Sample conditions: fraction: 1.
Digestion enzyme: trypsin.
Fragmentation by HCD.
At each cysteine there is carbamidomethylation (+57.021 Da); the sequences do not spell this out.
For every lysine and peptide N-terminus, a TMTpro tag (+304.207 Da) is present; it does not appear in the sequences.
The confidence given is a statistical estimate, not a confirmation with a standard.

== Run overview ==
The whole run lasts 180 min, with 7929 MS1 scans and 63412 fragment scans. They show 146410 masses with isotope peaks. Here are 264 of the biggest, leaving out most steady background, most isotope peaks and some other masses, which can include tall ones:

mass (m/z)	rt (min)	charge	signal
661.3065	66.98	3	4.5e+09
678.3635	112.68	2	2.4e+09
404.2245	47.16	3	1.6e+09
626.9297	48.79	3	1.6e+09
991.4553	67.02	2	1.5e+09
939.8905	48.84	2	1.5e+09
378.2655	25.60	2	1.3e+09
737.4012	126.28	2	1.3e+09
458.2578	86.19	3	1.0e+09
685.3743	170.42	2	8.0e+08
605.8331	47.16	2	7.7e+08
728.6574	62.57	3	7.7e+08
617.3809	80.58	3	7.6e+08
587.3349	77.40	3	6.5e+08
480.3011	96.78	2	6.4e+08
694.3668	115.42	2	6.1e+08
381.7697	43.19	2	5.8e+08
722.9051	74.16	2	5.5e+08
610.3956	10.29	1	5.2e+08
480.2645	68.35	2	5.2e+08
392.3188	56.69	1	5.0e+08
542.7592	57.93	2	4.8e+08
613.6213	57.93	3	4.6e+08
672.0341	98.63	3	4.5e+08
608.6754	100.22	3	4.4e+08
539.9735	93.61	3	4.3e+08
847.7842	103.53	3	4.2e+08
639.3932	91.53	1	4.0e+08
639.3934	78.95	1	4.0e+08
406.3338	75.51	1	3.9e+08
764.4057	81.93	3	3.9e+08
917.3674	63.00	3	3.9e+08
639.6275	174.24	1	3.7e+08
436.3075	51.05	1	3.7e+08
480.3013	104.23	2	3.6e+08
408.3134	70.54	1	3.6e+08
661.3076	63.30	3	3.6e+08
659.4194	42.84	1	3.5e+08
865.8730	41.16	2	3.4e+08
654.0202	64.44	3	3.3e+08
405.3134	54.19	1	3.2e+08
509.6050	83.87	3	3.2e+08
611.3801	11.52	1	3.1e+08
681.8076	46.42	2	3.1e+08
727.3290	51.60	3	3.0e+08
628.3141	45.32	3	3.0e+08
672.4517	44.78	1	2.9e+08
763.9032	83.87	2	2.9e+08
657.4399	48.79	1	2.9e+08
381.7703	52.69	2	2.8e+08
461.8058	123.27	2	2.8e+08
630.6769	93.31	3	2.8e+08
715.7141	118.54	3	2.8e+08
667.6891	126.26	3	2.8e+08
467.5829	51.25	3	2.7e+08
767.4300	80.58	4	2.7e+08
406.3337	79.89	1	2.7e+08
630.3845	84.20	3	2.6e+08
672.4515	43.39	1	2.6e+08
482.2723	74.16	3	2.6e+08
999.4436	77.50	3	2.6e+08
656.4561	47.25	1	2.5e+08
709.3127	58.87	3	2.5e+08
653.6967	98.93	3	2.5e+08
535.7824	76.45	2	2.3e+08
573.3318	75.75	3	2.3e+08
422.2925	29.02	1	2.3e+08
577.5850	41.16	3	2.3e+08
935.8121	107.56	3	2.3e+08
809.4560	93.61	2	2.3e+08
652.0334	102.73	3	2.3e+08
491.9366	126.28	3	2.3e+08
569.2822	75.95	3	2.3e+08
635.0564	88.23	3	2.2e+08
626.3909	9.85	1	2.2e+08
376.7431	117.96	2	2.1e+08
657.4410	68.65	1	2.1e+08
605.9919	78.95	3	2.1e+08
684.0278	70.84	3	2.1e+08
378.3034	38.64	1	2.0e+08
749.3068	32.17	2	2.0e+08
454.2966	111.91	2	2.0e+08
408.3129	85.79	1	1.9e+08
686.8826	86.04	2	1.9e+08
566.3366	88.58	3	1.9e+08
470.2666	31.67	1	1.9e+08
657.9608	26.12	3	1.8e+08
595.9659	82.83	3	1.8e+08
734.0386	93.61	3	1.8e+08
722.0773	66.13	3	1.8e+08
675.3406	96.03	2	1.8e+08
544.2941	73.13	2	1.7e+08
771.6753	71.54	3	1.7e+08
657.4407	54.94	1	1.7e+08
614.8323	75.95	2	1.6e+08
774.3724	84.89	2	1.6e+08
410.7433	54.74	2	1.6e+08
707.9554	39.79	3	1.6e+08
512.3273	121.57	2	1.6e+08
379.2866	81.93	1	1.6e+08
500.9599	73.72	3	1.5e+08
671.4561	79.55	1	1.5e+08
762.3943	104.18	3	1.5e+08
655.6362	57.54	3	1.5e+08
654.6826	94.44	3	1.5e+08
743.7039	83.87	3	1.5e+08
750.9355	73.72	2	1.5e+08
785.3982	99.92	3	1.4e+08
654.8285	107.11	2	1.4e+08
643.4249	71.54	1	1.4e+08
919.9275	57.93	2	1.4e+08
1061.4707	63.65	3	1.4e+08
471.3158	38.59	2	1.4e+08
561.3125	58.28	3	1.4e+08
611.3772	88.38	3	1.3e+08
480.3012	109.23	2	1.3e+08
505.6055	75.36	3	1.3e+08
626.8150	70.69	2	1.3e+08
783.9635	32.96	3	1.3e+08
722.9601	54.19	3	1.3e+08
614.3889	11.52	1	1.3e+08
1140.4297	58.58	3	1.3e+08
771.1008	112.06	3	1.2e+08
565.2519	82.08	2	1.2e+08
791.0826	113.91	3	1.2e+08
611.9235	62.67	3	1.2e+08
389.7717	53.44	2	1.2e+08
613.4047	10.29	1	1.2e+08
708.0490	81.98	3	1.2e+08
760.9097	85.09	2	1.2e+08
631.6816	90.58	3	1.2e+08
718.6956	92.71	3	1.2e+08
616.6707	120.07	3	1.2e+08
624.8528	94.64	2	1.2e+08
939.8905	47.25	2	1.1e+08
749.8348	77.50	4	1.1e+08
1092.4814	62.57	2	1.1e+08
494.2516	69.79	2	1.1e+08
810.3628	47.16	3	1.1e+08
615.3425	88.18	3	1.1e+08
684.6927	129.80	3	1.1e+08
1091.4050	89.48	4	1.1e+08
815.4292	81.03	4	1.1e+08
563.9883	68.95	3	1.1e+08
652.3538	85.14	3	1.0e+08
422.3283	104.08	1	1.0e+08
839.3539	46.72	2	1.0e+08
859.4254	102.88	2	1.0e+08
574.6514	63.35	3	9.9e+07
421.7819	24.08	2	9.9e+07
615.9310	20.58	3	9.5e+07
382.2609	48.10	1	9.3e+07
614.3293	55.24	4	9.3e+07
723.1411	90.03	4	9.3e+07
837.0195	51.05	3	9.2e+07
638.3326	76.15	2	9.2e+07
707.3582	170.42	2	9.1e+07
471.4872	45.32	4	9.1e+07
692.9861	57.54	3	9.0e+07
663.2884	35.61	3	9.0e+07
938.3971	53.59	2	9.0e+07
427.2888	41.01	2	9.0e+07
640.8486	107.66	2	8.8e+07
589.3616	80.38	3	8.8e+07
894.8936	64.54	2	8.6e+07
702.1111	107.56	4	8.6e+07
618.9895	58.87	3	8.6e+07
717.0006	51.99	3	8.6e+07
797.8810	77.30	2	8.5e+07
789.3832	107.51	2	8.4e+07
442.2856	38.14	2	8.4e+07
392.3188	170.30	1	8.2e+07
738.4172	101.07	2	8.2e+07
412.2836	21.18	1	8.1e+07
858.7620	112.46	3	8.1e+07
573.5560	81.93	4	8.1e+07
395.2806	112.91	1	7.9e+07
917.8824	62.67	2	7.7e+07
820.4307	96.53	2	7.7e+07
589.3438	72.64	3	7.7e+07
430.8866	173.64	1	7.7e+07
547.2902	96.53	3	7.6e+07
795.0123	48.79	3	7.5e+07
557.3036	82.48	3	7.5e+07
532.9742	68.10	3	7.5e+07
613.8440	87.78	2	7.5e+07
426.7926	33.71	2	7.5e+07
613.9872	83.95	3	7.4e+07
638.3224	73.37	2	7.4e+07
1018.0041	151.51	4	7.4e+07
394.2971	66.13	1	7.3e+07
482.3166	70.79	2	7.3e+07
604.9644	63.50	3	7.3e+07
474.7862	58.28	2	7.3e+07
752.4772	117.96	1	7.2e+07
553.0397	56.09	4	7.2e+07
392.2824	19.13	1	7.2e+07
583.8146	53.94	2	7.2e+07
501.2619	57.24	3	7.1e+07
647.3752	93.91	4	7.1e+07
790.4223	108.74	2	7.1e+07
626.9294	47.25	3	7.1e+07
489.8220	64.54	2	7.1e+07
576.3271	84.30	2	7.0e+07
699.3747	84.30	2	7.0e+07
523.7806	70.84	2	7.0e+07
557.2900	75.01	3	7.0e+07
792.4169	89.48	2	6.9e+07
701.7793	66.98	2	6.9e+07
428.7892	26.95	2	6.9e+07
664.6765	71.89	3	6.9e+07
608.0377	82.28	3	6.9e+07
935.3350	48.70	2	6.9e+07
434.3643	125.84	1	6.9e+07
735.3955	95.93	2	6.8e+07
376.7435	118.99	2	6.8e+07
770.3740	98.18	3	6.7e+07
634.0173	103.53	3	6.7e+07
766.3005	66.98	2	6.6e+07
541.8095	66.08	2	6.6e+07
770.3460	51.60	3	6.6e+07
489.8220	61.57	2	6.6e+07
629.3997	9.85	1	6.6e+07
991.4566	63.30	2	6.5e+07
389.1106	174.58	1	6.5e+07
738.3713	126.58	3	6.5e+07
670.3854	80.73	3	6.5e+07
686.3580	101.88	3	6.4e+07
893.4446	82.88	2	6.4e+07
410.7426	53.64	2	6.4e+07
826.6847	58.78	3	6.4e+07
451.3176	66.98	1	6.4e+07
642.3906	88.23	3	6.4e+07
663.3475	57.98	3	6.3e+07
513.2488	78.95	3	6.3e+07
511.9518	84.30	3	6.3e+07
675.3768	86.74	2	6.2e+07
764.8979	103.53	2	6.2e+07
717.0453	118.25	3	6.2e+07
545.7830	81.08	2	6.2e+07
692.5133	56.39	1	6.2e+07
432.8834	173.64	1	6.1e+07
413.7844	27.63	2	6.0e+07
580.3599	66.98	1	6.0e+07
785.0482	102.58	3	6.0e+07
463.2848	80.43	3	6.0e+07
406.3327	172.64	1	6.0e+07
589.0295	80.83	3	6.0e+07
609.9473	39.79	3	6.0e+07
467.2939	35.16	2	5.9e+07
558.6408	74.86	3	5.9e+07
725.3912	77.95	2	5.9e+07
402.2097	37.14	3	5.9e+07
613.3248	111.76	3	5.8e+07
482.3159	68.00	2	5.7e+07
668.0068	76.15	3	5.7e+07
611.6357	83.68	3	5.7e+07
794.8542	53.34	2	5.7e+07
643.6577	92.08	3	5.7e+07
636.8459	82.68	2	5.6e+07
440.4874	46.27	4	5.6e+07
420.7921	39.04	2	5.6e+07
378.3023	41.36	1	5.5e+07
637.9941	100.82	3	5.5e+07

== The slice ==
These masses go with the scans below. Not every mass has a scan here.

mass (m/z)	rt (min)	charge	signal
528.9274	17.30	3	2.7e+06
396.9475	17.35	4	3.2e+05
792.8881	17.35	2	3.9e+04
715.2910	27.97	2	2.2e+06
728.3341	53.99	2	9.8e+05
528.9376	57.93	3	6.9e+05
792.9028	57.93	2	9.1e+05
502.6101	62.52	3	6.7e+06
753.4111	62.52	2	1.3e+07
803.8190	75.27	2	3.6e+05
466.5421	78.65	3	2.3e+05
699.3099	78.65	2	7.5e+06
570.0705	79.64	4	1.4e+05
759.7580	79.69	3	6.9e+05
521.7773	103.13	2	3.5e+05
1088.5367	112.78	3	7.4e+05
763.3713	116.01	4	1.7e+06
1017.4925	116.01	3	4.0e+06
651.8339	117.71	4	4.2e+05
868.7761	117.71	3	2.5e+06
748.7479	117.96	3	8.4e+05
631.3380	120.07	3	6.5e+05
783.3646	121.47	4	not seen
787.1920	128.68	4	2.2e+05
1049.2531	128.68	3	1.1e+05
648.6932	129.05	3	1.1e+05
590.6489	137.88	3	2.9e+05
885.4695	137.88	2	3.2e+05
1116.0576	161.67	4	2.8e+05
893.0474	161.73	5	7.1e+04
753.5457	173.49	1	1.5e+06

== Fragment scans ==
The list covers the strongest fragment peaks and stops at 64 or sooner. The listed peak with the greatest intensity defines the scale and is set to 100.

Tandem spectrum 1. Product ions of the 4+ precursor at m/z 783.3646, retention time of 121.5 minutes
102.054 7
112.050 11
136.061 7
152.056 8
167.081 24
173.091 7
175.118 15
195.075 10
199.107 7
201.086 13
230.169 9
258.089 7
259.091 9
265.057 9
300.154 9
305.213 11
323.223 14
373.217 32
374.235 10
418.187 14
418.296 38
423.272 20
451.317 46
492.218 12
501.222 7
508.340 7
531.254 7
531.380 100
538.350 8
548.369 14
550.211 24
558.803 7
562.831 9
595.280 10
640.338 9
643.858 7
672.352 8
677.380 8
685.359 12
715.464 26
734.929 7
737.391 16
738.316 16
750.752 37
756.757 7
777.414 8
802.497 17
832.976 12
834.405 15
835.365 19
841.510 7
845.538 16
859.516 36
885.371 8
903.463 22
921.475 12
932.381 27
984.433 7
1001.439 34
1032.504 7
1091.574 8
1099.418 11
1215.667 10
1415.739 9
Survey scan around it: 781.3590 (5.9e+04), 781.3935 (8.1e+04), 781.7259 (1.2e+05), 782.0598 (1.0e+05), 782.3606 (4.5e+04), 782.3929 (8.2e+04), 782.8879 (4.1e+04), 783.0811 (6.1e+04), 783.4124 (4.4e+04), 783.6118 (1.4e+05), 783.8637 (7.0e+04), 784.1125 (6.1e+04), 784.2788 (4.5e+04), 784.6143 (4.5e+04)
Candidate: LLPSSGPCVAEVSTAEEPS[Phospho]PPST[Phospho]PTR (confidence 65%); else LLPSSGPCVAEVSTAEEPS[Phospho]PPS[Phospho]TPTR (confidence 25%)
The site of the modification is ambiguous.
Assignments (best match): b2 at 531.380; b1 at 418.296; b6 at 859.516; y9-H3PO4 at 1001.439; y3 at 373.217; b4 at 715.464; y9++ at 550.211; y7 at 835.365; b5 at 802.497; y7-H3PO4 at 737.391; y6 at 738.316; y1 at 175.118; y7++ at 418.187; int(AE) at 201.086; y9 at 1099.418; intact tag at 305.213; b9 at 1215.667; b11 at 1415.739; int(EE) at 259.091; int(VAE) at 300.154; int(PS[Phospho]) at 265.057; y6-H3PO4 at 640.338; int(TA) at 173.091; imm E at 102.054; b6-H2O at 841.510; int(PT) at 199.107; int(PC) at 258.089; y9-H3PO4++ at 501.222

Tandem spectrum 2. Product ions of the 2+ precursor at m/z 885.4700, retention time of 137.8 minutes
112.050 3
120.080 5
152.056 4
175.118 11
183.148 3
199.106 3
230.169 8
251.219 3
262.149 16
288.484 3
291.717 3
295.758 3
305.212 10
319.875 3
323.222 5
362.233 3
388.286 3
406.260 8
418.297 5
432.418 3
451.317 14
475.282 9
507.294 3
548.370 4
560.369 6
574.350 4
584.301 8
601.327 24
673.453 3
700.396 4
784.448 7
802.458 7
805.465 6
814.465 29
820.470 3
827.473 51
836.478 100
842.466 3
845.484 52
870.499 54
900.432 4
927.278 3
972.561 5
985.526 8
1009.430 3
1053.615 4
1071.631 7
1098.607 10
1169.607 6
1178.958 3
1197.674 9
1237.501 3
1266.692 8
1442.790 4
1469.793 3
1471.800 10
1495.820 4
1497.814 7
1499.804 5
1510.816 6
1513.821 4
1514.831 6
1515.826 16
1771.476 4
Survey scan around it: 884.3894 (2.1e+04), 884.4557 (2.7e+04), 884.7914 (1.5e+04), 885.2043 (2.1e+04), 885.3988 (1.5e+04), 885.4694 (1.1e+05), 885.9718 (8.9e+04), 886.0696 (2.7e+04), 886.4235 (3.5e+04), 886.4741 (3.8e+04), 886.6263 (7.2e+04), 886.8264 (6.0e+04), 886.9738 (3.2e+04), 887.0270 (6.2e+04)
Candidate: TS[Phospho]VLDGIVPIESR (confidence 99%)
Assignments: parent-H3PO4++ at 836.478; y8 at 870.499; y5 at 601.327; y2 at 262.149; y1 at 175.118; intact tag at 305.212; y10 at 1098.607; b2-H3PO4 at 475.282; y11 at 1197.674; y12-H3PO4 at 1266.692; y5-NH3 at 584.301; y9 at 985.526; b1 at 406.260; b5-H3PO4 at 802.458; b8-H3PO4 at 1071.631; b8 at 1169.607; b7-H3PO4 at 972.561; b3-H3PO4 at 574.350; y6 at 700.396; b5 at 900.432

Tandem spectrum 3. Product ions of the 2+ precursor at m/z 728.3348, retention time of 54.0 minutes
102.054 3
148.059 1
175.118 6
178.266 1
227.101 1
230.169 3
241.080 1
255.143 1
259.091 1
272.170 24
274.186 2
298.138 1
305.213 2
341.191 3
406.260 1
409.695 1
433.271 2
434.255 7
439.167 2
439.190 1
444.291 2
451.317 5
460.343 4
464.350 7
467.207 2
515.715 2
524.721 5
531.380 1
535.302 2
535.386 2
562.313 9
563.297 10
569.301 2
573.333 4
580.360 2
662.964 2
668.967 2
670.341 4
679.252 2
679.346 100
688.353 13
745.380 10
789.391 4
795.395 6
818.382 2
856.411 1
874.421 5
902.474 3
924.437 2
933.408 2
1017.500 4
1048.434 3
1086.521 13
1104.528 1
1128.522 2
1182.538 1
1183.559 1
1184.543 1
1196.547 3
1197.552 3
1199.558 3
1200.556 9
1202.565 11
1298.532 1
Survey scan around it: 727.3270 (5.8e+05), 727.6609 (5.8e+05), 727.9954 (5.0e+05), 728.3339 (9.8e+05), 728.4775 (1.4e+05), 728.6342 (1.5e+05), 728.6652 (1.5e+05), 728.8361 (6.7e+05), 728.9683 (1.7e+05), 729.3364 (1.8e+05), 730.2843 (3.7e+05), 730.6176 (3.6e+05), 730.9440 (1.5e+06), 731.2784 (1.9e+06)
Candidate: EEPEIDS[Phospho]PR (confidence 99%)
Assignments: parent-H3PO4++ at 679.346; y2 at 272.170; b7-H3PO4 at 1086.521; b2 at 563.297; b1 at 434.255; y1 at 175.118; y7-H3PO4 at 795.395; b6 at 1017.500; b4 at 789.391; y3-H3PO4 at 341.191; b5 at 902.474; imm E at 102.054; y5-H3PO4 at 569.301; intact tag at 305.213; y8-H3PO4 at 924.437; a2 at 535.302; y3 at 439.167; int(EP) at 227.101; y2-NH3 at 255.143; a1 at 406.260

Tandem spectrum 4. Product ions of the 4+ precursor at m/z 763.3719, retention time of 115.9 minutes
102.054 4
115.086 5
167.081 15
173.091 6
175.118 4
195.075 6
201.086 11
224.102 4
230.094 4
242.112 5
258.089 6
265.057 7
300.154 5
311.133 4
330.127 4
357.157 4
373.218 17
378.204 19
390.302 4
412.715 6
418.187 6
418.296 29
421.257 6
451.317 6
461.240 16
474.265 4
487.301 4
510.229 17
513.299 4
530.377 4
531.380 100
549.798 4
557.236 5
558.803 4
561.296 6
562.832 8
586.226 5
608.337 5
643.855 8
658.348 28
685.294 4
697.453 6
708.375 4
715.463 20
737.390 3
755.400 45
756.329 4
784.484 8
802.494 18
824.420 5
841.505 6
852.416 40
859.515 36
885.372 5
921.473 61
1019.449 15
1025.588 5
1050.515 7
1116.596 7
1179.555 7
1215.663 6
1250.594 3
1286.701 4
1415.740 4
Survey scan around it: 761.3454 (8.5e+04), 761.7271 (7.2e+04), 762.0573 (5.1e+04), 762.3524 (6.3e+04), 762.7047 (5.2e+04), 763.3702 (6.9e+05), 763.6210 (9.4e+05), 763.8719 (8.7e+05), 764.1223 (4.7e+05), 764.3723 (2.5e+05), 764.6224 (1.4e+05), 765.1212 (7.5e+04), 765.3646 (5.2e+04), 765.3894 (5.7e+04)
Candidate: LLPSSGPCVAEVSTAEEPS[Phospho]PPSTPTR (confidence 99%)
Assignments: b2 at 531.380; y9-H3PO4 at 921.473; y7 at 755.400; b6 at 859.515; b1 at 418.296; y6 at 658.348; b4 at 715.463; y7++ at 378.204; b5 at 802.494; y9++ at 510.229; y3 at 373.218; y9-H3PO4++ at 461.240; y9 at 1019.449; int(AE) at 201.086; b5-H2O at 784.484; y11-H3PO4 at 1179.555; b8 at 1116.596; y10-H3PO4 at 1050.515; int(PS[Phospho]) at 265.057; b6-H2O at 841.505; int(PC) at 258.089; y5 at 561.296; b9 at 1215.663; int(TA) at 173.091; y8-H3PO4++ at 412.715; b4-H2O at 697.453; int(VAE) at 300.154; int(PSSGPC) at 586.226; y8-H3PO4 at 824.420; int(PCVAE) at 557.236; int(SGP) at 242.112; y4 at 474.265; imm E at 102.054; int(SGP-H2O) at 224.102; int(PCV) at 357.157; int(AEE) at 330.127; b10 at 1286.701; int(PC-CO) at 230.094; a1 at 390.302; y1 at 175.118; b11 at 1415.740; y12-H3PO4 at 1250.594; y7-H2O at 737.390

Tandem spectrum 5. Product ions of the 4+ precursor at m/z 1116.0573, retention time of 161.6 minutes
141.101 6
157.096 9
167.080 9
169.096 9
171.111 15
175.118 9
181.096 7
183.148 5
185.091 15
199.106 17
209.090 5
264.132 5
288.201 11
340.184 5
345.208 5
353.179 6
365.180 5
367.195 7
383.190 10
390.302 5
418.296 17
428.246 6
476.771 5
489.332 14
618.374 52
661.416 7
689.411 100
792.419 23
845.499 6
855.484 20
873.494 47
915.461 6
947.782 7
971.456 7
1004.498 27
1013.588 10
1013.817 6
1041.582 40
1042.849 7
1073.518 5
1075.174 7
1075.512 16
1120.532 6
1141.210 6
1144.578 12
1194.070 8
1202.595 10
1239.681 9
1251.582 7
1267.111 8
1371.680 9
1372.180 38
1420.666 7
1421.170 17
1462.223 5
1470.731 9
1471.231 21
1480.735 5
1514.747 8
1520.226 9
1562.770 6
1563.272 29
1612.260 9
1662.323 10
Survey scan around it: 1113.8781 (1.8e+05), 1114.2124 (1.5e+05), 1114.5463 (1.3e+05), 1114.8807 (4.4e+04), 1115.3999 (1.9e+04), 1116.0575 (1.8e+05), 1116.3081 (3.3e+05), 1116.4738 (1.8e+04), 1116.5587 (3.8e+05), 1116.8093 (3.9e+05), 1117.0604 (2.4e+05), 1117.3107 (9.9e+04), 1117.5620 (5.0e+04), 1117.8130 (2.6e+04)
Candidate: LAEAPSPAPTPSPTPLEDFGLQTSASPGRLS[Phospho]PDFVEELR (confidence 75%); else LAEAPSPAPTPSPTPLEDFGLQTSAS[Phospho]PGRLSPDFVEELR (confidence 10%); else something unlisted (confidence 15%)
The site of the modification is ambiguous.
Assignments (best match): b4 at 689.411; b3 at 618.374; b6 at 873.494; b8 at 1041.582; y8 at 1004.498; y6 at 792.419; y27-H3PO4++ isotope at 1471.231; b6-H2O at 855.484; b1 at 418.296; int(PT) at 199.106; y25++ isotope at 1421.170; int(GL) at 171.111; int(PS) at 185.091; b2 at 489.332; y21-H3PO4++ at 1144.578; y2 at 288.201; a8 at 1013.588; int(PTPS) at 383.190; y27-H3PO4++ at 1470.731; b10 at 1239.681; y25-H3PO4++ at 1371.680; int(AP) at 169.096; int(PS-H2O) at 167.080; y1 at 175.118; int(PS-CO) at 157.096; int(PT-H2O) at 181.096; int(PAPT) at 367.195; y25++ at 1420.666; a4 at 661.416; a6 at 845.499; y29-H3PO4++ at 1562.770; int(AP-CO) at 141.101; int(APSP) at 353.179; a1 at 390.302; int(PLE) at 340.184; y9-H3PO4 at 1073.518

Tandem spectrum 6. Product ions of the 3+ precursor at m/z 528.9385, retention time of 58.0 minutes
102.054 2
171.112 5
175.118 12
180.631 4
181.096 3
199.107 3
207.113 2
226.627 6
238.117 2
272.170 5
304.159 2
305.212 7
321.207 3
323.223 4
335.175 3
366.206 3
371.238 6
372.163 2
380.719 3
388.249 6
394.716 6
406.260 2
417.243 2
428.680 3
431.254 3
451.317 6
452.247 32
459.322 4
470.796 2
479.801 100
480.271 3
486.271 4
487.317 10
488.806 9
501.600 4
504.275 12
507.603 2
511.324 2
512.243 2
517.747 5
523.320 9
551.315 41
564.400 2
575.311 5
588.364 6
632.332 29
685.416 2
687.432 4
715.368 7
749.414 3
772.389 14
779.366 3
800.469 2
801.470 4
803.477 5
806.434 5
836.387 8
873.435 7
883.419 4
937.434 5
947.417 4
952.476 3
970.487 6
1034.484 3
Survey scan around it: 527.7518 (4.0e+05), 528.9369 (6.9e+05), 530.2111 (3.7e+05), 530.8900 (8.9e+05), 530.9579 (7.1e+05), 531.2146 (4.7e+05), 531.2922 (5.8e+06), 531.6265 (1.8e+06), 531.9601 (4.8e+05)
Candidate: M[Oxidation]VPTGM[Oxidation]GASLER (confidence 99%)
Assignments: b2 at 551.315; b1 at 452.247; y6 at 632.332; y8-CH4SO at 772.389; y1 at 175.118; y4 at 504.275; b2-CH4SO at 487.317; a2 at 523.320; y8 at 836.387; y9-CH4SO at 873.435; y7-CH4SO at 715.368; intact tag at 305.212; y10-CH4SO at 970.487; y10++ at 517.747; b5 at 806.434; y5 at 575.311; y9 at 937.434; y7 at 779.366; y10 at 1034.484; b4 at 749.414; parent-CH4SO+++ at 507.603; y2 at 304.159; y3 at 417.243; imm E at 102.054; b4-CH4SO at 685.416

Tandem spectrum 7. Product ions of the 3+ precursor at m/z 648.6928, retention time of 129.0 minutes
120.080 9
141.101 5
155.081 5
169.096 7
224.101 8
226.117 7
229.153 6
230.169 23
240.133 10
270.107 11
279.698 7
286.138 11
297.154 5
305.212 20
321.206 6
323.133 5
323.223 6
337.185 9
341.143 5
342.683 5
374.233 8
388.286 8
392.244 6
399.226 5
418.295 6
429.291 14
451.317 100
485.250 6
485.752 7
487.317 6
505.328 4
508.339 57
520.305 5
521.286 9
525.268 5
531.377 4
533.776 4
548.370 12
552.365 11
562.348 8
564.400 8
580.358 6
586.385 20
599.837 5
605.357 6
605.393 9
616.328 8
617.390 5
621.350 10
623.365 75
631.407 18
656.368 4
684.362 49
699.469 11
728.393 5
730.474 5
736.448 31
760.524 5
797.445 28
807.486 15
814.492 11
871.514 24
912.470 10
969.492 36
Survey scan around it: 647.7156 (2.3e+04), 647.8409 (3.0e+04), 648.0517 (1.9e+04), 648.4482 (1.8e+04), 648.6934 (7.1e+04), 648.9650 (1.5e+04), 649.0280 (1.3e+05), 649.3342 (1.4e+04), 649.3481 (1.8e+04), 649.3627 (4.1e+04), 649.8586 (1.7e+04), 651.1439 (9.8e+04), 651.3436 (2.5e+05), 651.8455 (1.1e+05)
Candidate: unassigned

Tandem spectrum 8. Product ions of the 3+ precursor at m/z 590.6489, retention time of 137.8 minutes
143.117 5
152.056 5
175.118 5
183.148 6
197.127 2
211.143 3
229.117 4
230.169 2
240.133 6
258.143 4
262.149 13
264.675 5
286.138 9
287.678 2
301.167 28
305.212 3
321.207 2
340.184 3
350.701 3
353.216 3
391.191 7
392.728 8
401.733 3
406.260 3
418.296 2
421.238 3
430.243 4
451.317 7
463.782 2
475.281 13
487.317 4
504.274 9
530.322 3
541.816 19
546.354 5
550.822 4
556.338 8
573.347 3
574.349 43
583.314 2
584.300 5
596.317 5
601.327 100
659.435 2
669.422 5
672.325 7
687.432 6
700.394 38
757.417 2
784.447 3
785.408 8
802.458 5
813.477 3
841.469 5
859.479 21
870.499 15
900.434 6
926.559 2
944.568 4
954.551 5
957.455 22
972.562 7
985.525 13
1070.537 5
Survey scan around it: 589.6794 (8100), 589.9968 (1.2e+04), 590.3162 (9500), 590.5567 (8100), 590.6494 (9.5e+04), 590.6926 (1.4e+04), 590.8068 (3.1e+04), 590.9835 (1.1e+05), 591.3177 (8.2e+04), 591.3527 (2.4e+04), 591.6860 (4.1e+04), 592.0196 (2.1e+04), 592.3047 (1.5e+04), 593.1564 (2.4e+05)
Same neutral mass as scan 2, at another charge and at about the same time. Shared peaks include that scan's b1, b5, y1, y2, y5, y6, y8 and y9.
Candidate: TS[Phospho]VLDGIVPIESR (confidence 95%)
Assignments: y5 at 601.327; b3-H3PO4 at 574.349; y6 at 700.394; y5++ at 301.167; b6 at 957.455; b6-H3PO4 at 859.479; y8 at 870.499; y2 at 262.149; b2-H3PO4 at 475.281; y9 at 985.525; int(LDG) at 286.138; y4 at 504.274; b4 at 785.408; y3 at 391.191; b3 at 672.325; b7-H3PO4 at 972.562; int(PI-CO) at 183.148; b5 at 900.434; b4-H3PO4 at 687.432; b7 at 1070.537; b5-H3PO4 at 802.458; y1 at 175.118; y5-NH3 at 584.300; int(LD) at 229.117; int(PIE) at 340.184; b1 at 406.260; intact tag at 305.212; int(PI) at 211.143; y7 at 813.477; y6++ at 350.701; a4 at 757.417; y5-H2O at 583.314; int(VP) at 197.127

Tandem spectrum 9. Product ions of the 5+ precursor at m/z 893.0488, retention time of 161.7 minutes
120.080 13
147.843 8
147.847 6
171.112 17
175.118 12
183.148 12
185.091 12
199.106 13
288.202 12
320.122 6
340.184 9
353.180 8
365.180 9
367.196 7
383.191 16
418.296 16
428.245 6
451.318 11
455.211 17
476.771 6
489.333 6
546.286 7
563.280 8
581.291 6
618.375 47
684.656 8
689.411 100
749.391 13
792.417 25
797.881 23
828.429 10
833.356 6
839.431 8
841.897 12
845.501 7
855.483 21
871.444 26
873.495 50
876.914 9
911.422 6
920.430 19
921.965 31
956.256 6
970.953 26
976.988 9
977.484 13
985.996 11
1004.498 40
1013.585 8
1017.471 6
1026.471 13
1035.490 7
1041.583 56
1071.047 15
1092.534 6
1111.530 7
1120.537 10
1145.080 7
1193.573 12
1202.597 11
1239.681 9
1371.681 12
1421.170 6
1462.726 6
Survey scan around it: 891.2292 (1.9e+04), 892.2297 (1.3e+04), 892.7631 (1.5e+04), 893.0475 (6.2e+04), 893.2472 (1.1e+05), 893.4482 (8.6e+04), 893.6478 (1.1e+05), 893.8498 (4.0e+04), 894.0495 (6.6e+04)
Candidate: LAEAPSPAPTPSPTPLEDFGLQTSASPGRLS[Phospho]PDFVEELR (confidence 95%)
Assignments: b4 at 689.411; b8 at 1041.583; b6 at 873.495; b3 at 618.375; y8 at 1004.498; y17-H3PO4++ at 921.965; y16-H3PO4++ at 871.444; y17++ at 970.953; y6 at 792.417; y13++ at 797.881; b6-H2O at 855.483; y16++ at 920.430; int(PLED) at 455.211; int(GL) at 171.112; b1 at 418.296; int(PTPS) at 383.191; y20-H3PO4++ at 1071.047; int(PT) at 199.106; imm F at 120.080; y18-NH3++ at 1026.471; y2 at 288.202; y21++ at 1193.573; y25-H3PO4++ at 1371.681; y1 at 175.118; int(PS) at 185.091; y18-H3PO4++ at 985.996; int(PLE) at 340.184; y15++ at 876.914; b10 at 1239.681; int(APSP) at 353.180; a8 at 1013.585; y20-NH3++ at 1111.530; a6 at 845.501; int(PAPT) at 367.196; y4 at 546.286; y16-H2O++ at 911.422; int(PTPSPT) at 581.291; b2 at 489.333; int(DFG) at 320.122

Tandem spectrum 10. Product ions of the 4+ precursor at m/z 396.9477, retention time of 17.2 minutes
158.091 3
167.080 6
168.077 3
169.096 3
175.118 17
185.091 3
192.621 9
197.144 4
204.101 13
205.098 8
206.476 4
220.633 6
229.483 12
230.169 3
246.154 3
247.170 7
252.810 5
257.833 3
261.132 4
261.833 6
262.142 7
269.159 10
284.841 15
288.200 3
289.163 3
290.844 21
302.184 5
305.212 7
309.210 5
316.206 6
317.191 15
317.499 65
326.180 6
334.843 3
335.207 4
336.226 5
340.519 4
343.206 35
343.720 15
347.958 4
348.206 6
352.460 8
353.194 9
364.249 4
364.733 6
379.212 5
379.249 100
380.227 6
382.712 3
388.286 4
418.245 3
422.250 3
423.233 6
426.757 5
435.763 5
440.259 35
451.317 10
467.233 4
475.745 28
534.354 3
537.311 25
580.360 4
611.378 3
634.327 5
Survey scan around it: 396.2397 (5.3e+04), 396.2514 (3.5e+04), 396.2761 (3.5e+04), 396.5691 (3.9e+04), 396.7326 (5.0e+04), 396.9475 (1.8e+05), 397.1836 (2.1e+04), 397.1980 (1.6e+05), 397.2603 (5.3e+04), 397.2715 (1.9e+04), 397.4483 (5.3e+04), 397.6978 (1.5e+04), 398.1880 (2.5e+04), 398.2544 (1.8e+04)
Candidate: RRS[Phospho]PS[Phospho]PPPAR (confidence 98%)
Assignments: y3 at 343.206; y4 at 440.259; b5-H3PO4++ at 475.745; y5 at 537.311; y1 at 175.118; b3-H3PO4++ at 343.720; y5++ at 269.159; b3+++ at 262.142; intact tag at 305.212; y4++ at 220.633; y3-NH3 at 326.180; y4-NH3 at 423.233; b2++ at 309.210; b2+++ at 206.476; y2 at 246.154; y4-H2O at 422.250; y1-NH3 at 158.091

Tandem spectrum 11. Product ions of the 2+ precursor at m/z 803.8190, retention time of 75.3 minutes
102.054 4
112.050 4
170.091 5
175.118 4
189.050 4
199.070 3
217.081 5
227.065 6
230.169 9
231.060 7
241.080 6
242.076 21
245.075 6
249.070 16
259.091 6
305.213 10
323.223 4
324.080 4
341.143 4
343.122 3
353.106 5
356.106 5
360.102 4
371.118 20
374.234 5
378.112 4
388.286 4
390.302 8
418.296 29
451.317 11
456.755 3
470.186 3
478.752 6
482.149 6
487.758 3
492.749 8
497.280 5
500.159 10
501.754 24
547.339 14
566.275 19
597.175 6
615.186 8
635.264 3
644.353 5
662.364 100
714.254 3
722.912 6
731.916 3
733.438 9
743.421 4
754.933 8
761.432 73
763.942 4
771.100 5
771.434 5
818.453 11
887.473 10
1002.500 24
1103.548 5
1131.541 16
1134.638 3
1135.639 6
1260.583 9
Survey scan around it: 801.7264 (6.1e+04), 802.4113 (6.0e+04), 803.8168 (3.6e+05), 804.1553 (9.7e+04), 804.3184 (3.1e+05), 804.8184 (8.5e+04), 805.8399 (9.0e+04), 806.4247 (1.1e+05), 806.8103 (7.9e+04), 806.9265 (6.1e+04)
Candidate: IEDVGS[Phospho]DEEDD (confidence 99%)
Assignments: b3 at 662.364; b4 at 761.432; b1 at 418.296; b7-H3PO4 at 1002.500; y2 at 249.070; b8-H3PO4 at 1131.541; b2 at 547.339; b5 at 818.453; b6-H3PO4 at 887.473; intact tag at 305.213; b9-H3PO4 at 1260.583; a4 at 733.438; a1 at 390.302; y2-H2O at 231.060; int(EE-H2O) at 241.080; int(EE) at 259.091; int(ED) at 245.075; int(ED-H2O) at 227.065; b3-H2O at 644.353; int(ED-CO) at 217.081; imm E at 102.054; y3-H2O at 360.102; b4-H2O at 743.421; y3 at 378.112

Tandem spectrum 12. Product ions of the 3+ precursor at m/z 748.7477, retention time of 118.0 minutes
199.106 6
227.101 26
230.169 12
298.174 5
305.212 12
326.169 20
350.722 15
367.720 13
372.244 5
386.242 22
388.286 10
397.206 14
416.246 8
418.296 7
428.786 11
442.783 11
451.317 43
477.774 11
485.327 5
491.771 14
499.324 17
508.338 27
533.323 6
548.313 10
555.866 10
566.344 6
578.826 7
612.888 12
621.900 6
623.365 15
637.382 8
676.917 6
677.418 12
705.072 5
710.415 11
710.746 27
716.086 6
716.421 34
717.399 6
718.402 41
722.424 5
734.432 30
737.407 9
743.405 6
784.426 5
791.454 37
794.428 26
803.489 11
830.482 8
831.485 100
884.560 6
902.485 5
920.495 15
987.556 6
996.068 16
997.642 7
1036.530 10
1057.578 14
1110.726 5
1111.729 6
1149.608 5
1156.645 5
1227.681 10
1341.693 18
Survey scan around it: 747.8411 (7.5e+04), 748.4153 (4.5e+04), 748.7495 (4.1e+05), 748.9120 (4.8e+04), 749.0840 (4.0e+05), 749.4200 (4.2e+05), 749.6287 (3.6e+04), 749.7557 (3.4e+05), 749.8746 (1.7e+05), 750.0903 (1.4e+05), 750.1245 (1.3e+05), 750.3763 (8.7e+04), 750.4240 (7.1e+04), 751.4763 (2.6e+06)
Candidate: RGIS[Phospho]ALLLNQGNGDK (confidence 98%)
Assignments: y1 at 451.317; y5 at 794.428; b5-H3PO4++ at 386.242; b7-H3PO4++ at 499.324; y3 at 623.365; b4-H3PO4++ at 350.722; b6++ at 491.771; b9-H3PO4++ at 612.888; intact tag at 305.212; b6-H3PO4++ at 442.783; b8-H3PO4++ at 555.866; y7 at 1036.530; b7++ at 548.313; y4 at 737.407; b7-H3PO4 at 997.642; b10-H3PO4++ at 676.917; b6-H3PO4 at 884.560; y2 at 566.344; parent-H3PO4+++ at 716.086; b8-H3PO4 isotope at 1111.729; y8 at 1149.608; b8-H3PO4 at 1110.726

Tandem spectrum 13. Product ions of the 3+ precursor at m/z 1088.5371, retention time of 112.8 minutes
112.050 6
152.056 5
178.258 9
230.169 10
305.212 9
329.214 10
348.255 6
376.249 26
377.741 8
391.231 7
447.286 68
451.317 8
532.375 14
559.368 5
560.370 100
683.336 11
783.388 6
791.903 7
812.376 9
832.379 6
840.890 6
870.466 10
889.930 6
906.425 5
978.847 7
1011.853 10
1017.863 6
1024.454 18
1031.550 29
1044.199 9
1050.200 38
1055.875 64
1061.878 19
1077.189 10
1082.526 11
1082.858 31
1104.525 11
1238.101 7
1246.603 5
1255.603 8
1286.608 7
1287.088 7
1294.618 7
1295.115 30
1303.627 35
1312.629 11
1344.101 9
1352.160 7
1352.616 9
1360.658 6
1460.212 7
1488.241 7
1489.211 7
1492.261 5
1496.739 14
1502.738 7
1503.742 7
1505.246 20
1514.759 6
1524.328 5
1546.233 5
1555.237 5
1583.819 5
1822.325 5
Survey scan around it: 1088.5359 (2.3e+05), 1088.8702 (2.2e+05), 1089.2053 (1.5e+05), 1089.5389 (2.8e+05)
Candidate: AAIPPPVYEEPDRPRS[Phospho]PTGPSNSFLAN (confidence 90%)
Assignments: b3 at 560.370; b2 at 447.286; parent-H3PO4+++ at 1055.875; y24-H3PO4++ at 1303.627; parent-NH3+++ at 1082.858; b16-H3PO4++ at 1031.550; b1 at 376.249; a3 at 532.375; parent-H2O+++ at 1082.526; y11 at 1104.525; int(PPPVYE) at 683.336; b13++ at 870.466; y24-NH3++ at 1344.101; intact tag at 305.212; y24++ at 1352.616; int(PPPV) at 391.231; y15-H3PO4++ at 791.903; y8-NH3 at 832.379; y15++ at 840.890; a1 at 348.255; y9 at 906.425; b12 at 1583.819

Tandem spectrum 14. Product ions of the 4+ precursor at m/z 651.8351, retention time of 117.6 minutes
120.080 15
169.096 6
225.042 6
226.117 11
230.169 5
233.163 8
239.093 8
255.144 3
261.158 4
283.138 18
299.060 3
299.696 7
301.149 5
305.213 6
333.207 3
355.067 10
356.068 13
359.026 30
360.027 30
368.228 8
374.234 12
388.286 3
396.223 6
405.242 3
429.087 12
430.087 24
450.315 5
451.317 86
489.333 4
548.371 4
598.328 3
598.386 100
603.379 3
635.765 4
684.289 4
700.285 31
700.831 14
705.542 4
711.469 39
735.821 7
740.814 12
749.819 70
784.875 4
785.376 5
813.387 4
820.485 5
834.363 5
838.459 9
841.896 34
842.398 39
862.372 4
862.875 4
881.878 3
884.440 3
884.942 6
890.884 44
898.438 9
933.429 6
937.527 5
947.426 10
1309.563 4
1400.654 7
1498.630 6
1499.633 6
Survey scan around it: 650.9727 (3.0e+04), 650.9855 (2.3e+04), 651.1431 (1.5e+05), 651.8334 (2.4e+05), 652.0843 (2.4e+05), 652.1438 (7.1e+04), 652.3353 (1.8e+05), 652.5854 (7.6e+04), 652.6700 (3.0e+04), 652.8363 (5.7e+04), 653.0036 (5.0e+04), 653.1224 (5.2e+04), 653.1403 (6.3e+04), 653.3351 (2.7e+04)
Candidate: S[Phospho]PDREDGEEVPAGGILFK (confidence 98%)
Assignments: y2 at 598.386; y1 at 451.317; b10++ at 749.819; b14++ at 890.884; y3 at 711.469; b14-H3PO4++ isotope at 842.398; b14-H3PO4++ at 841.896; b9++ at 700.285; int(PAGG) at 283.138; imm F at 120.080; b10-H3PO4++ at 700.831; b10-H2O++ at 740.814; int(PAG) at 226.117; b15++ at 947.426; b15-H3PO4++ at 898.438; int(LF-CO) at 233.163; b10-H3PO4 at 1400.654; y2++ at 299.696; intact tag at 305.213; b10 isotope at 1499.633; b10 at 1498.630; int(PA) at 169.096; int(PAGGI) at 396.223; b12-H3PO4++ isotope at 785.376; b12-H3PO4++ at 784.875; b3 at 684.289; b13++ isotope at 862.875; b8++ at 635.765; b13-H3PO4++ at 813.387; int(LF) at 261.158; b13++ at 862.372; y9++ at 603.379; b14-H2O++ at 881.878

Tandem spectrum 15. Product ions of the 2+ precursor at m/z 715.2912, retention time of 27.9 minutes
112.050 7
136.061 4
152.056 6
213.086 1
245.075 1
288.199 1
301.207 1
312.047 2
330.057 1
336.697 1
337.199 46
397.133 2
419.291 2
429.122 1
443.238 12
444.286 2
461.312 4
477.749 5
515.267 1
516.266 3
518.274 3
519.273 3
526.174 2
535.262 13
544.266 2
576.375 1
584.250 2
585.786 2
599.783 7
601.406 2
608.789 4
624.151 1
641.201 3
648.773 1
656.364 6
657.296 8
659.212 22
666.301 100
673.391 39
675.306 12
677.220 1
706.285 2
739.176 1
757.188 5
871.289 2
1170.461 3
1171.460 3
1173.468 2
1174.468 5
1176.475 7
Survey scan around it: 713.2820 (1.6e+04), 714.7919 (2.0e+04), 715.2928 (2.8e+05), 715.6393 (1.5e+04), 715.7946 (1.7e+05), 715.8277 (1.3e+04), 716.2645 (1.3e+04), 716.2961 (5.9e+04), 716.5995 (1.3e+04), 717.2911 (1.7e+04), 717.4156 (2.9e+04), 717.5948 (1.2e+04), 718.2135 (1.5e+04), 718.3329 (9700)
Candidate: RPDPDS[Phospho]DED (confidence 99%)
Assignments: parent-H3PO4++ at 666.301; b3 at 673.391; y6-H3PO4 at 659.212; b7-H3PO4++ at 535.262; b5++ at 443.238; b8-H3PO4++ at 599.783; b3-NH3 at 656.364; y6 at 757.188; b6-H3PO4++ at 477.749; b1 at 461.312; parent-H2O++ at 706.285; b7++ at 584.250; y8-H3PO4 at 871.289; y6-H2O at 739.176; int(PDS[Phospho]DE) at 624.151; int(PD) at 213.086; y2-H2O at 245.075; b8++ at 648.773

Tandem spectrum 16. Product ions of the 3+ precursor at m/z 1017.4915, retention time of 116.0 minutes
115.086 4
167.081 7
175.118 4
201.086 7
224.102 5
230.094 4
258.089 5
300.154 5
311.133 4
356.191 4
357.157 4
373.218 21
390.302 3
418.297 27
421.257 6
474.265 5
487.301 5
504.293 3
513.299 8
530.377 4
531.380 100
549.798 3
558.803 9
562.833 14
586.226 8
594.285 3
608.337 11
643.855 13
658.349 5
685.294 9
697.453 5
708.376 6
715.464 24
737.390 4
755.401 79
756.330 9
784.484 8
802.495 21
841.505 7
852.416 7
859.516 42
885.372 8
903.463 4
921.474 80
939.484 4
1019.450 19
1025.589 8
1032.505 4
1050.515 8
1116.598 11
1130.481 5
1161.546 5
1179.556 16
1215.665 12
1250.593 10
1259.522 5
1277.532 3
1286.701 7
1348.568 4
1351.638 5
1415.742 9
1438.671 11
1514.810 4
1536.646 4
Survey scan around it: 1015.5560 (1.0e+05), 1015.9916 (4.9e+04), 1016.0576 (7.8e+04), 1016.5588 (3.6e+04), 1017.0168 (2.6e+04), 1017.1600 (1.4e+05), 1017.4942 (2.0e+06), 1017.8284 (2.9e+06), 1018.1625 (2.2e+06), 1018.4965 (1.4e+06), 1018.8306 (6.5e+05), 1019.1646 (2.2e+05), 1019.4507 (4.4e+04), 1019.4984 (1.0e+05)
The same neutral mass as scan 4, in a different charge state and at about the same time. Shared peaks include scan 4's b10, b11, y1, y3, y4, y6, y7 and y9.
Candidate: LLPSSGPCVAEVSTAEEPS[Phospho]PPSTPTR (confidence 99%)
Assignments: b2 at 531.380; y9-H3PO4 at 921.474; y7 at 755.401; b6 at 859.516; b1 at 418.297; b4 at 715.464; y3 at 373.218; b5 at 802.495; y9 at 1019.450; y11-H3PO4 at 1179.556; b9 at 1215.665; b8 at 1116.598; y14-H3PO4 at 1438.671; y12-H3PO4 at 1250.593; b11 at 1415.742; y10-H3PO4 at 1050.515; int(PSSGPC) at 586.226; b5-H2O at 784.484; b10 at 1286.701; b6-H2O at 841.505; int(AE) at 201.086; y6 at 658.349; int(PC) at 258.089; y10-H2O at 1130.481; b4-H2O at 697.453; y4 at 474.265; y13-H3PO4 at 1351.638; int(VAE) at 300.154; y11-H2O at 1259.522; b12 at 1514.810; y7-H2O at 737.390; y12 at 1348.568; int(PC-CO) at 230.094; y14 at 1536.646; int(PCV) at 357.157; y3-NH3 at 356.191; y1 at 175.118; y11 at 1277.532; a1 at 390.302

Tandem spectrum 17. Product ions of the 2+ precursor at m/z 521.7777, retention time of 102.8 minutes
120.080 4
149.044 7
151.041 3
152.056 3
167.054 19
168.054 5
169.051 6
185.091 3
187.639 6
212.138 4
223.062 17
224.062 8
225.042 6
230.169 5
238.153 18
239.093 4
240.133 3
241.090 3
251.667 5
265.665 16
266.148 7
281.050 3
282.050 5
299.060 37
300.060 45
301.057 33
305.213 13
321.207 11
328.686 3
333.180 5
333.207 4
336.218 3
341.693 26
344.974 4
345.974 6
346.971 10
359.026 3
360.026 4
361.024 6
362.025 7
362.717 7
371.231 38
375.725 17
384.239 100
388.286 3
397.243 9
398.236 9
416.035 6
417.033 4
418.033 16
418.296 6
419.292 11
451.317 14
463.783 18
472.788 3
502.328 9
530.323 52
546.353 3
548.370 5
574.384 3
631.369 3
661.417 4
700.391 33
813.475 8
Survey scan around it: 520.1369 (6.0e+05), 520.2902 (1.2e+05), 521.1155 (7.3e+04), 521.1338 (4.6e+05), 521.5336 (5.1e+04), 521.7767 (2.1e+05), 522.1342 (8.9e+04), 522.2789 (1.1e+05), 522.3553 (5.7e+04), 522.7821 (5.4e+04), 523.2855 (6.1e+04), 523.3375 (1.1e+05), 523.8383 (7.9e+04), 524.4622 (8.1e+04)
Candidate: LGVSVS[Phospho]P (confidence 35%); else something unlisted (confidence 65%)
Assignments: intact tag at 305.213; b1 at 418.296; b4 at 661.417; parent-H3PO4++ at 472.788; y2-H3PO4 at 185.091; b3 at 574.384

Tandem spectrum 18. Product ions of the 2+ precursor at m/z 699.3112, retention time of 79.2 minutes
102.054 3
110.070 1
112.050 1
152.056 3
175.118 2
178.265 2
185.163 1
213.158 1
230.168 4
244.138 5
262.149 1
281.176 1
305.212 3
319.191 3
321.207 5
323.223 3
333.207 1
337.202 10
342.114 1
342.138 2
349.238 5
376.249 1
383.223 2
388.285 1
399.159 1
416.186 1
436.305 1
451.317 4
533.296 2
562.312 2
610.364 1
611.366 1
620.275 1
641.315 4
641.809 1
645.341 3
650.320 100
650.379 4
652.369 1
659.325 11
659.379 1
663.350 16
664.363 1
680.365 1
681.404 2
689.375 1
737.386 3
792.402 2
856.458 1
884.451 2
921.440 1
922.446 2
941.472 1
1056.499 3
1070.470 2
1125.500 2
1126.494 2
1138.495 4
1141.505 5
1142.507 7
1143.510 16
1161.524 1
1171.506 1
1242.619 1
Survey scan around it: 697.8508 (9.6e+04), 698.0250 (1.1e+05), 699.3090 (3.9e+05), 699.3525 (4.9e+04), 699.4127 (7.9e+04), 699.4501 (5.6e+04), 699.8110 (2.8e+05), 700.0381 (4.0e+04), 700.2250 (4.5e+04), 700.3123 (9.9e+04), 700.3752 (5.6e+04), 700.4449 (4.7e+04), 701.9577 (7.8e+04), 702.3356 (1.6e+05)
Candidate: GGNFGFGDS[Phospho]R (confidence 85%); else something unlisted (confidence 15%)
Assignments: parent-H3PO4++ at 650.320; y2-H3PO4 at 244.138; b8 at 1056.499; intact tag at 305.212; b5 at 737.386; y1 at 175.118; b3 at 533.296; b6 at 884.451; b7 at 941.472; a4 at 652.369; y6-H3PO4 at 620.275; b4 at 680.365; a6 at 856.458; y4-H3PO4 at 416.186; y2 at 342.114

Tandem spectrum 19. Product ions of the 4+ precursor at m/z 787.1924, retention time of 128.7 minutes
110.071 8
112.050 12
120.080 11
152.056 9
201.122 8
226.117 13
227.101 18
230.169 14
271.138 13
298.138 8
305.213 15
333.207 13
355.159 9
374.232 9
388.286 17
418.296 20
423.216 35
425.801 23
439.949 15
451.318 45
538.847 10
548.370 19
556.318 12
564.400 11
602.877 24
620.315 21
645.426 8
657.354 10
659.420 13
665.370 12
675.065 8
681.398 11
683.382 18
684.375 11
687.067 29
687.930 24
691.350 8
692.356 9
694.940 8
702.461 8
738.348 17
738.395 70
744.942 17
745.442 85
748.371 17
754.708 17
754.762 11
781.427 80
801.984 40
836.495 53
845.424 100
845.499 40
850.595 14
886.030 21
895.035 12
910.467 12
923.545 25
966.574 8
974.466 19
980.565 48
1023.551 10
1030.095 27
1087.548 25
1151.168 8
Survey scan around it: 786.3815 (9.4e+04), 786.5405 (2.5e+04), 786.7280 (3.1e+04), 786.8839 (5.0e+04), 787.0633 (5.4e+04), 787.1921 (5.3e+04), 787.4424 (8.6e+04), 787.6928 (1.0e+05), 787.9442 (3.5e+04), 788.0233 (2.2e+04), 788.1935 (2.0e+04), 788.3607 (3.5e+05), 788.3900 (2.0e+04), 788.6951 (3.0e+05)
Candidate: LKPEQLGDISVGNVLEPGAGAVM[Oxidation]AR (confidence 99%)
Assignments: y9 at 845.424; b8++ at 745.442; y9-CH4SO at 781.427; b10-H2O++ at 836.495; b13++ at 980.565; b9++ at 801.984; b10++ at 845.499; y9++ at 423.216; b14++ at 1030.095; b12++ at 923.545; y11 at 1087.548; b7++ at 687.930; b5++ at 602.877; b2++ at 425.801; y6 at 620.315; b11-H2O++ at 886.030; b1 at 418.296; y10 at 974.466; int(PE) at 227.101; y8 at 748.371; intact tag at 305.213; b2 at 850.595; int(VGN) at 271.138; b6++ at 659.420; int(PGA) at 226.117; y6-CH4SO at 556.318; y10-CH4SO at 910.467; b11++ at 895.035; y8-CH4SO at 684.375; b4++ at 538.847; y11-CH4SO at 1023.551; int(PEQ) at 355.159; y7 at 691.350; b16++ at 1151.168; int(IS) at 201.122

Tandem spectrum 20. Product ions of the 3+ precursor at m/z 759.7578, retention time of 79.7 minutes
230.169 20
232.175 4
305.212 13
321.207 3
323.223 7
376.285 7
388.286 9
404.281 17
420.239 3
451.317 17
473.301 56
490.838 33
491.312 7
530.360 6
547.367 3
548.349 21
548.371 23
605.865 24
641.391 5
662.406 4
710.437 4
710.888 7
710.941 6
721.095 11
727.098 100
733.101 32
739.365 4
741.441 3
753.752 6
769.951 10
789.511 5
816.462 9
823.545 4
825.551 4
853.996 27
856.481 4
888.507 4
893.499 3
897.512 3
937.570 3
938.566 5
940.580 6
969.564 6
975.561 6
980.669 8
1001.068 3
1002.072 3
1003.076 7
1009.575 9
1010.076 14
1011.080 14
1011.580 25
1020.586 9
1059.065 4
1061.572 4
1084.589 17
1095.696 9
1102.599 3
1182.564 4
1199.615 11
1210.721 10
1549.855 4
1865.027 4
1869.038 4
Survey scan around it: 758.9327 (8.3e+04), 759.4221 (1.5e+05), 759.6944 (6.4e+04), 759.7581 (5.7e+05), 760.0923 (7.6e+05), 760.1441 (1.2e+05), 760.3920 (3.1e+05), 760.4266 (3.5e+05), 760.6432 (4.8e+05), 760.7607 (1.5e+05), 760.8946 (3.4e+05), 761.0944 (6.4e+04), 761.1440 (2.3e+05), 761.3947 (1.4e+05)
Candidate: VS[Phospho]PAGGTLDDKPK (confidence 98%)
Assignments: parent-H3PO4+++ at 727.098; b2-H3PO4 at 473.301; y3++ at 490.838; y11++ at 853.996; y5++ at 605.865; y2 at 548.371; y4++ at 548.349; b1 at 404.281; y1 at 451.317; b9-H3PO4 at 1084.589; intact tag at 305.212; b10-H3PO4 at 1199.615; y5 at 1210.721; y9++ at 769.951; b11-H3PO4++ at 816.462; y4 at 1095.696; y3 at 980.669; a1 at 376.285; y2-H2O at 530.360; b8-H3PO4 at 969.564; parent-H2O+++ at 753.752; b4-H3PO4 at 641.391; y6++ at 662.406; b9 at 1182.564; b7-H3PO4 at 856.481; b4 at 739.365; y12-H3PO4++ at 888.507; y8++ at 741.441

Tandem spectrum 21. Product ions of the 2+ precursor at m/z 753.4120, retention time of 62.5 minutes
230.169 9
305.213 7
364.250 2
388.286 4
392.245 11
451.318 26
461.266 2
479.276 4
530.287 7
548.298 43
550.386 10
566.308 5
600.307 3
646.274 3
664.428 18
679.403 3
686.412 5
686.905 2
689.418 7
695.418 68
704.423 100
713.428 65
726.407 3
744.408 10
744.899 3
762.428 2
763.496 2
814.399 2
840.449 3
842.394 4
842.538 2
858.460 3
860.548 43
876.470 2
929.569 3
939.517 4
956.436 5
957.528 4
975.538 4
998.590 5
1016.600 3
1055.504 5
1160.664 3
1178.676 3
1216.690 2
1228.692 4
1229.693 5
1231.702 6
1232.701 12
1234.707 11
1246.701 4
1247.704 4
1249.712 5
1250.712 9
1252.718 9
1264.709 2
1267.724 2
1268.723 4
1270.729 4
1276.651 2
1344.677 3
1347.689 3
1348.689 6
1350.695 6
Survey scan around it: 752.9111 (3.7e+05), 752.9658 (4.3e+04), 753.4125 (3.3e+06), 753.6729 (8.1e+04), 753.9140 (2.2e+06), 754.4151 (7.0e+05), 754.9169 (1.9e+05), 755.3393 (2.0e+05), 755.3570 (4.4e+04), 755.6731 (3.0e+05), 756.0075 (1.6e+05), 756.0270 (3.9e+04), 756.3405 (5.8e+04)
Candidate: SSS[Phospho]PVNVK (confidence 99%)
Assignments: parent-H3PO4++ at 704.423; y5 at 860.548; b3-H3PO4 at 548.298; y1 at 451.318; y3 at 664.428; b1 at 392.245; parent-H2O++ at 744.408; y2 at 550.386; intact tag at 305.213; b7 at 1055.504; b6 at 956.436; b2 at 479.276; b7-H3PO4 at 957.528; b5 at 842.394; y6-H3PO4 at 929.569; y7-H3PO4 at 1016.600; parent-NH3++ at 744.899; b6-H3PO4 at 858.460; b3 at 646.274; y4 at 763.496; a5 at 814.399; b2-H2O at 461.266; a1 at 364.250

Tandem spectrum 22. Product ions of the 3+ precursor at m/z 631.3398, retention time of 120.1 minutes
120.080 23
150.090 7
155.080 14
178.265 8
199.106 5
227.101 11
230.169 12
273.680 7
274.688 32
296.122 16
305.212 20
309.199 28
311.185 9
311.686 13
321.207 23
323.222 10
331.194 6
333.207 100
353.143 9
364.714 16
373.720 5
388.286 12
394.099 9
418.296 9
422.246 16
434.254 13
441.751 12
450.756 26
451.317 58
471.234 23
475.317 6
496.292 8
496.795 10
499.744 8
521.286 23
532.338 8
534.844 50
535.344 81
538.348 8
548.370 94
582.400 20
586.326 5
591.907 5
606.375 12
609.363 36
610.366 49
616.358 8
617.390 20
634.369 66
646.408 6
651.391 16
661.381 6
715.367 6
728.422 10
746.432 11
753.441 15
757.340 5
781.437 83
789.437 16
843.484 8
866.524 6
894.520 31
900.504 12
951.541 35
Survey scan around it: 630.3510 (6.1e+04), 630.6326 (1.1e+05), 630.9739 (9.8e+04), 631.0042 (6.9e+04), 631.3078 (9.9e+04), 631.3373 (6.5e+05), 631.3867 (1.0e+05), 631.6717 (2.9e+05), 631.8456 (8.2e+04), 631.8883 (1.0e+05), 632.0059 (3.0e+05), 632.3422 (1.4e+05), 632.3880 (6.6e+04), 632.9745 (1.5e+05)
Candidate: ESLFLGPES[Phospho]PK (confidence 99%)
Assignments: y2 at 548.370; b4 at 781.437; b3 at 634.369; y1 at 451.317; b6 at 951.541; y2++ at 274.688; b5 at 894.520; y3-H3PO4++ at 309.199; y6-H3PO4++ at 450.756; y5++ at 471.234; b2 at 521.286; imm F at 120.080; y3-H3PO4 at 617.390; intact tag at 305.212; y5-H3PO4++ at 422.246; a4 at 753.441; int(GP) at 155.080; b1 at 434.254; y6-H3PO4 at 900.504; a3 at 606.375; y4-H3PO4 at 746.432; int(PE) at 227.101; int(PES[Phospho]) at 394.099; y6++ at 499.744; y5-H3PO4 at 843.484; b3-H2O at 616.358; y3 at 715.367; a5 at 866.524; y4-H3PO4++ at 373.720; int(PE-CO) at 199.106

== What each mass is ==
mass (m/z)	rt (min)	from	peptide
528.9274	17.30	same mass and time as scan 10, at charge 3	RRS[Phospho]PS[Phospho]PPPAR
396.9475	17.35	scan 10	RRS[Phospho]PS[Phospho]PPPAR
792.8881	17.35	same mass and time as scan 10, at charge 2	RRS[Phospho]PS[Phospho]PPPAR
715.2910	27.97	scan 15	RPDPDS[Phospho]DED
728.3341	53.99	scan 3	EEPEIDS[Phospho]PR
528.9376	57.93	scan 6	M[Oxidation]VPTGM[Oxidation]GASLER
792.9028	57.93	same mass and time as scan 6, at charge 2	M[Oxidation]VPTGM[Oxidation]GASLER
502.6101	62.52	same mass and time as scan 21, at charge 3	SSS[Phospho]PVNVK
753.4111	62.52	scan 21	SSS[Phospho]PVNVK
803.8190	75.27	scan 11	IEDVGS[Phospho]DEEDD
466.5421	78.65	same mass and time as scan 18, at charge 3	GGNFGFGDS[Phospho]R
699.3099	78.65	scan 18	GGNFGFGDS[Phospho]R
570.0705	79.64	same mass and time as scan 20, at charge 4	VS[Phospho]PAGGTLDDKPK
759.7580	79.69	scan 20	VS[Phospho]PAGGTLDDKPK
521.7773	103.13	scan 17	LGVSVS[Phospho]P (only a guess)
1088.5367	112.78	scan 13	AAIPPPVYEEPDRPRS[Phospho]PTGPSNSFLAN
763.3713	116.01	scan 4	LLPSSGPCVAEVSTAEEPS[Phospho]PPSTPTR
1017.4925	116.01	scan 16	LLPSSGPCVAEVSTAEEPS[Phospho]PPSTPTR
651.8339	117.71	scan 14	S[Phospho]PDREDGEEVPAGGILFK
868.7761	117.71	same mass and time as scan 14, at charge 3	S[Phospho]PDREDGEEVPAGGILFK
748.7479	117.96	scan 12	RGIS[Phospho]ALLLNQGNGDK
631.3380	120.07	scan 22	ESLFLGPES[Phospho]PK
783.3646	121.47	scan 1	LLPSSGPCVAEVSTAEEPS[Phospho]PPST[Phospho]PTR (site uncertain)
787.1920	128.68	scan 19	LKPEQLGDISVGNVLEPGAGAVM[Oxidation]AR
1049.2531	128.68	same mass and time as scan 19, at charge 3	LKPEQLGDISVGNVLEPGAGAVM[Oxidation]AR
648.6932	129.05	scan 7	not assigned
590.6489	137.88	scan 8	TS[Phospho]VLDGIVPIESR
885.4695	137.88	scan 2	TS[Phospho]VLDGIVPIESR
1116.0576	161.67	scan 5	LAEAPSPAPTPSPTPLEDFGLQTSASPGRLS[Phospho]PDFVEELR (uncertain)
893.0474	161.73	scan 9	LAEAPSPAPTPSPTPLEDFGLQTSASPGRLS[Phospho]PDFVEELR
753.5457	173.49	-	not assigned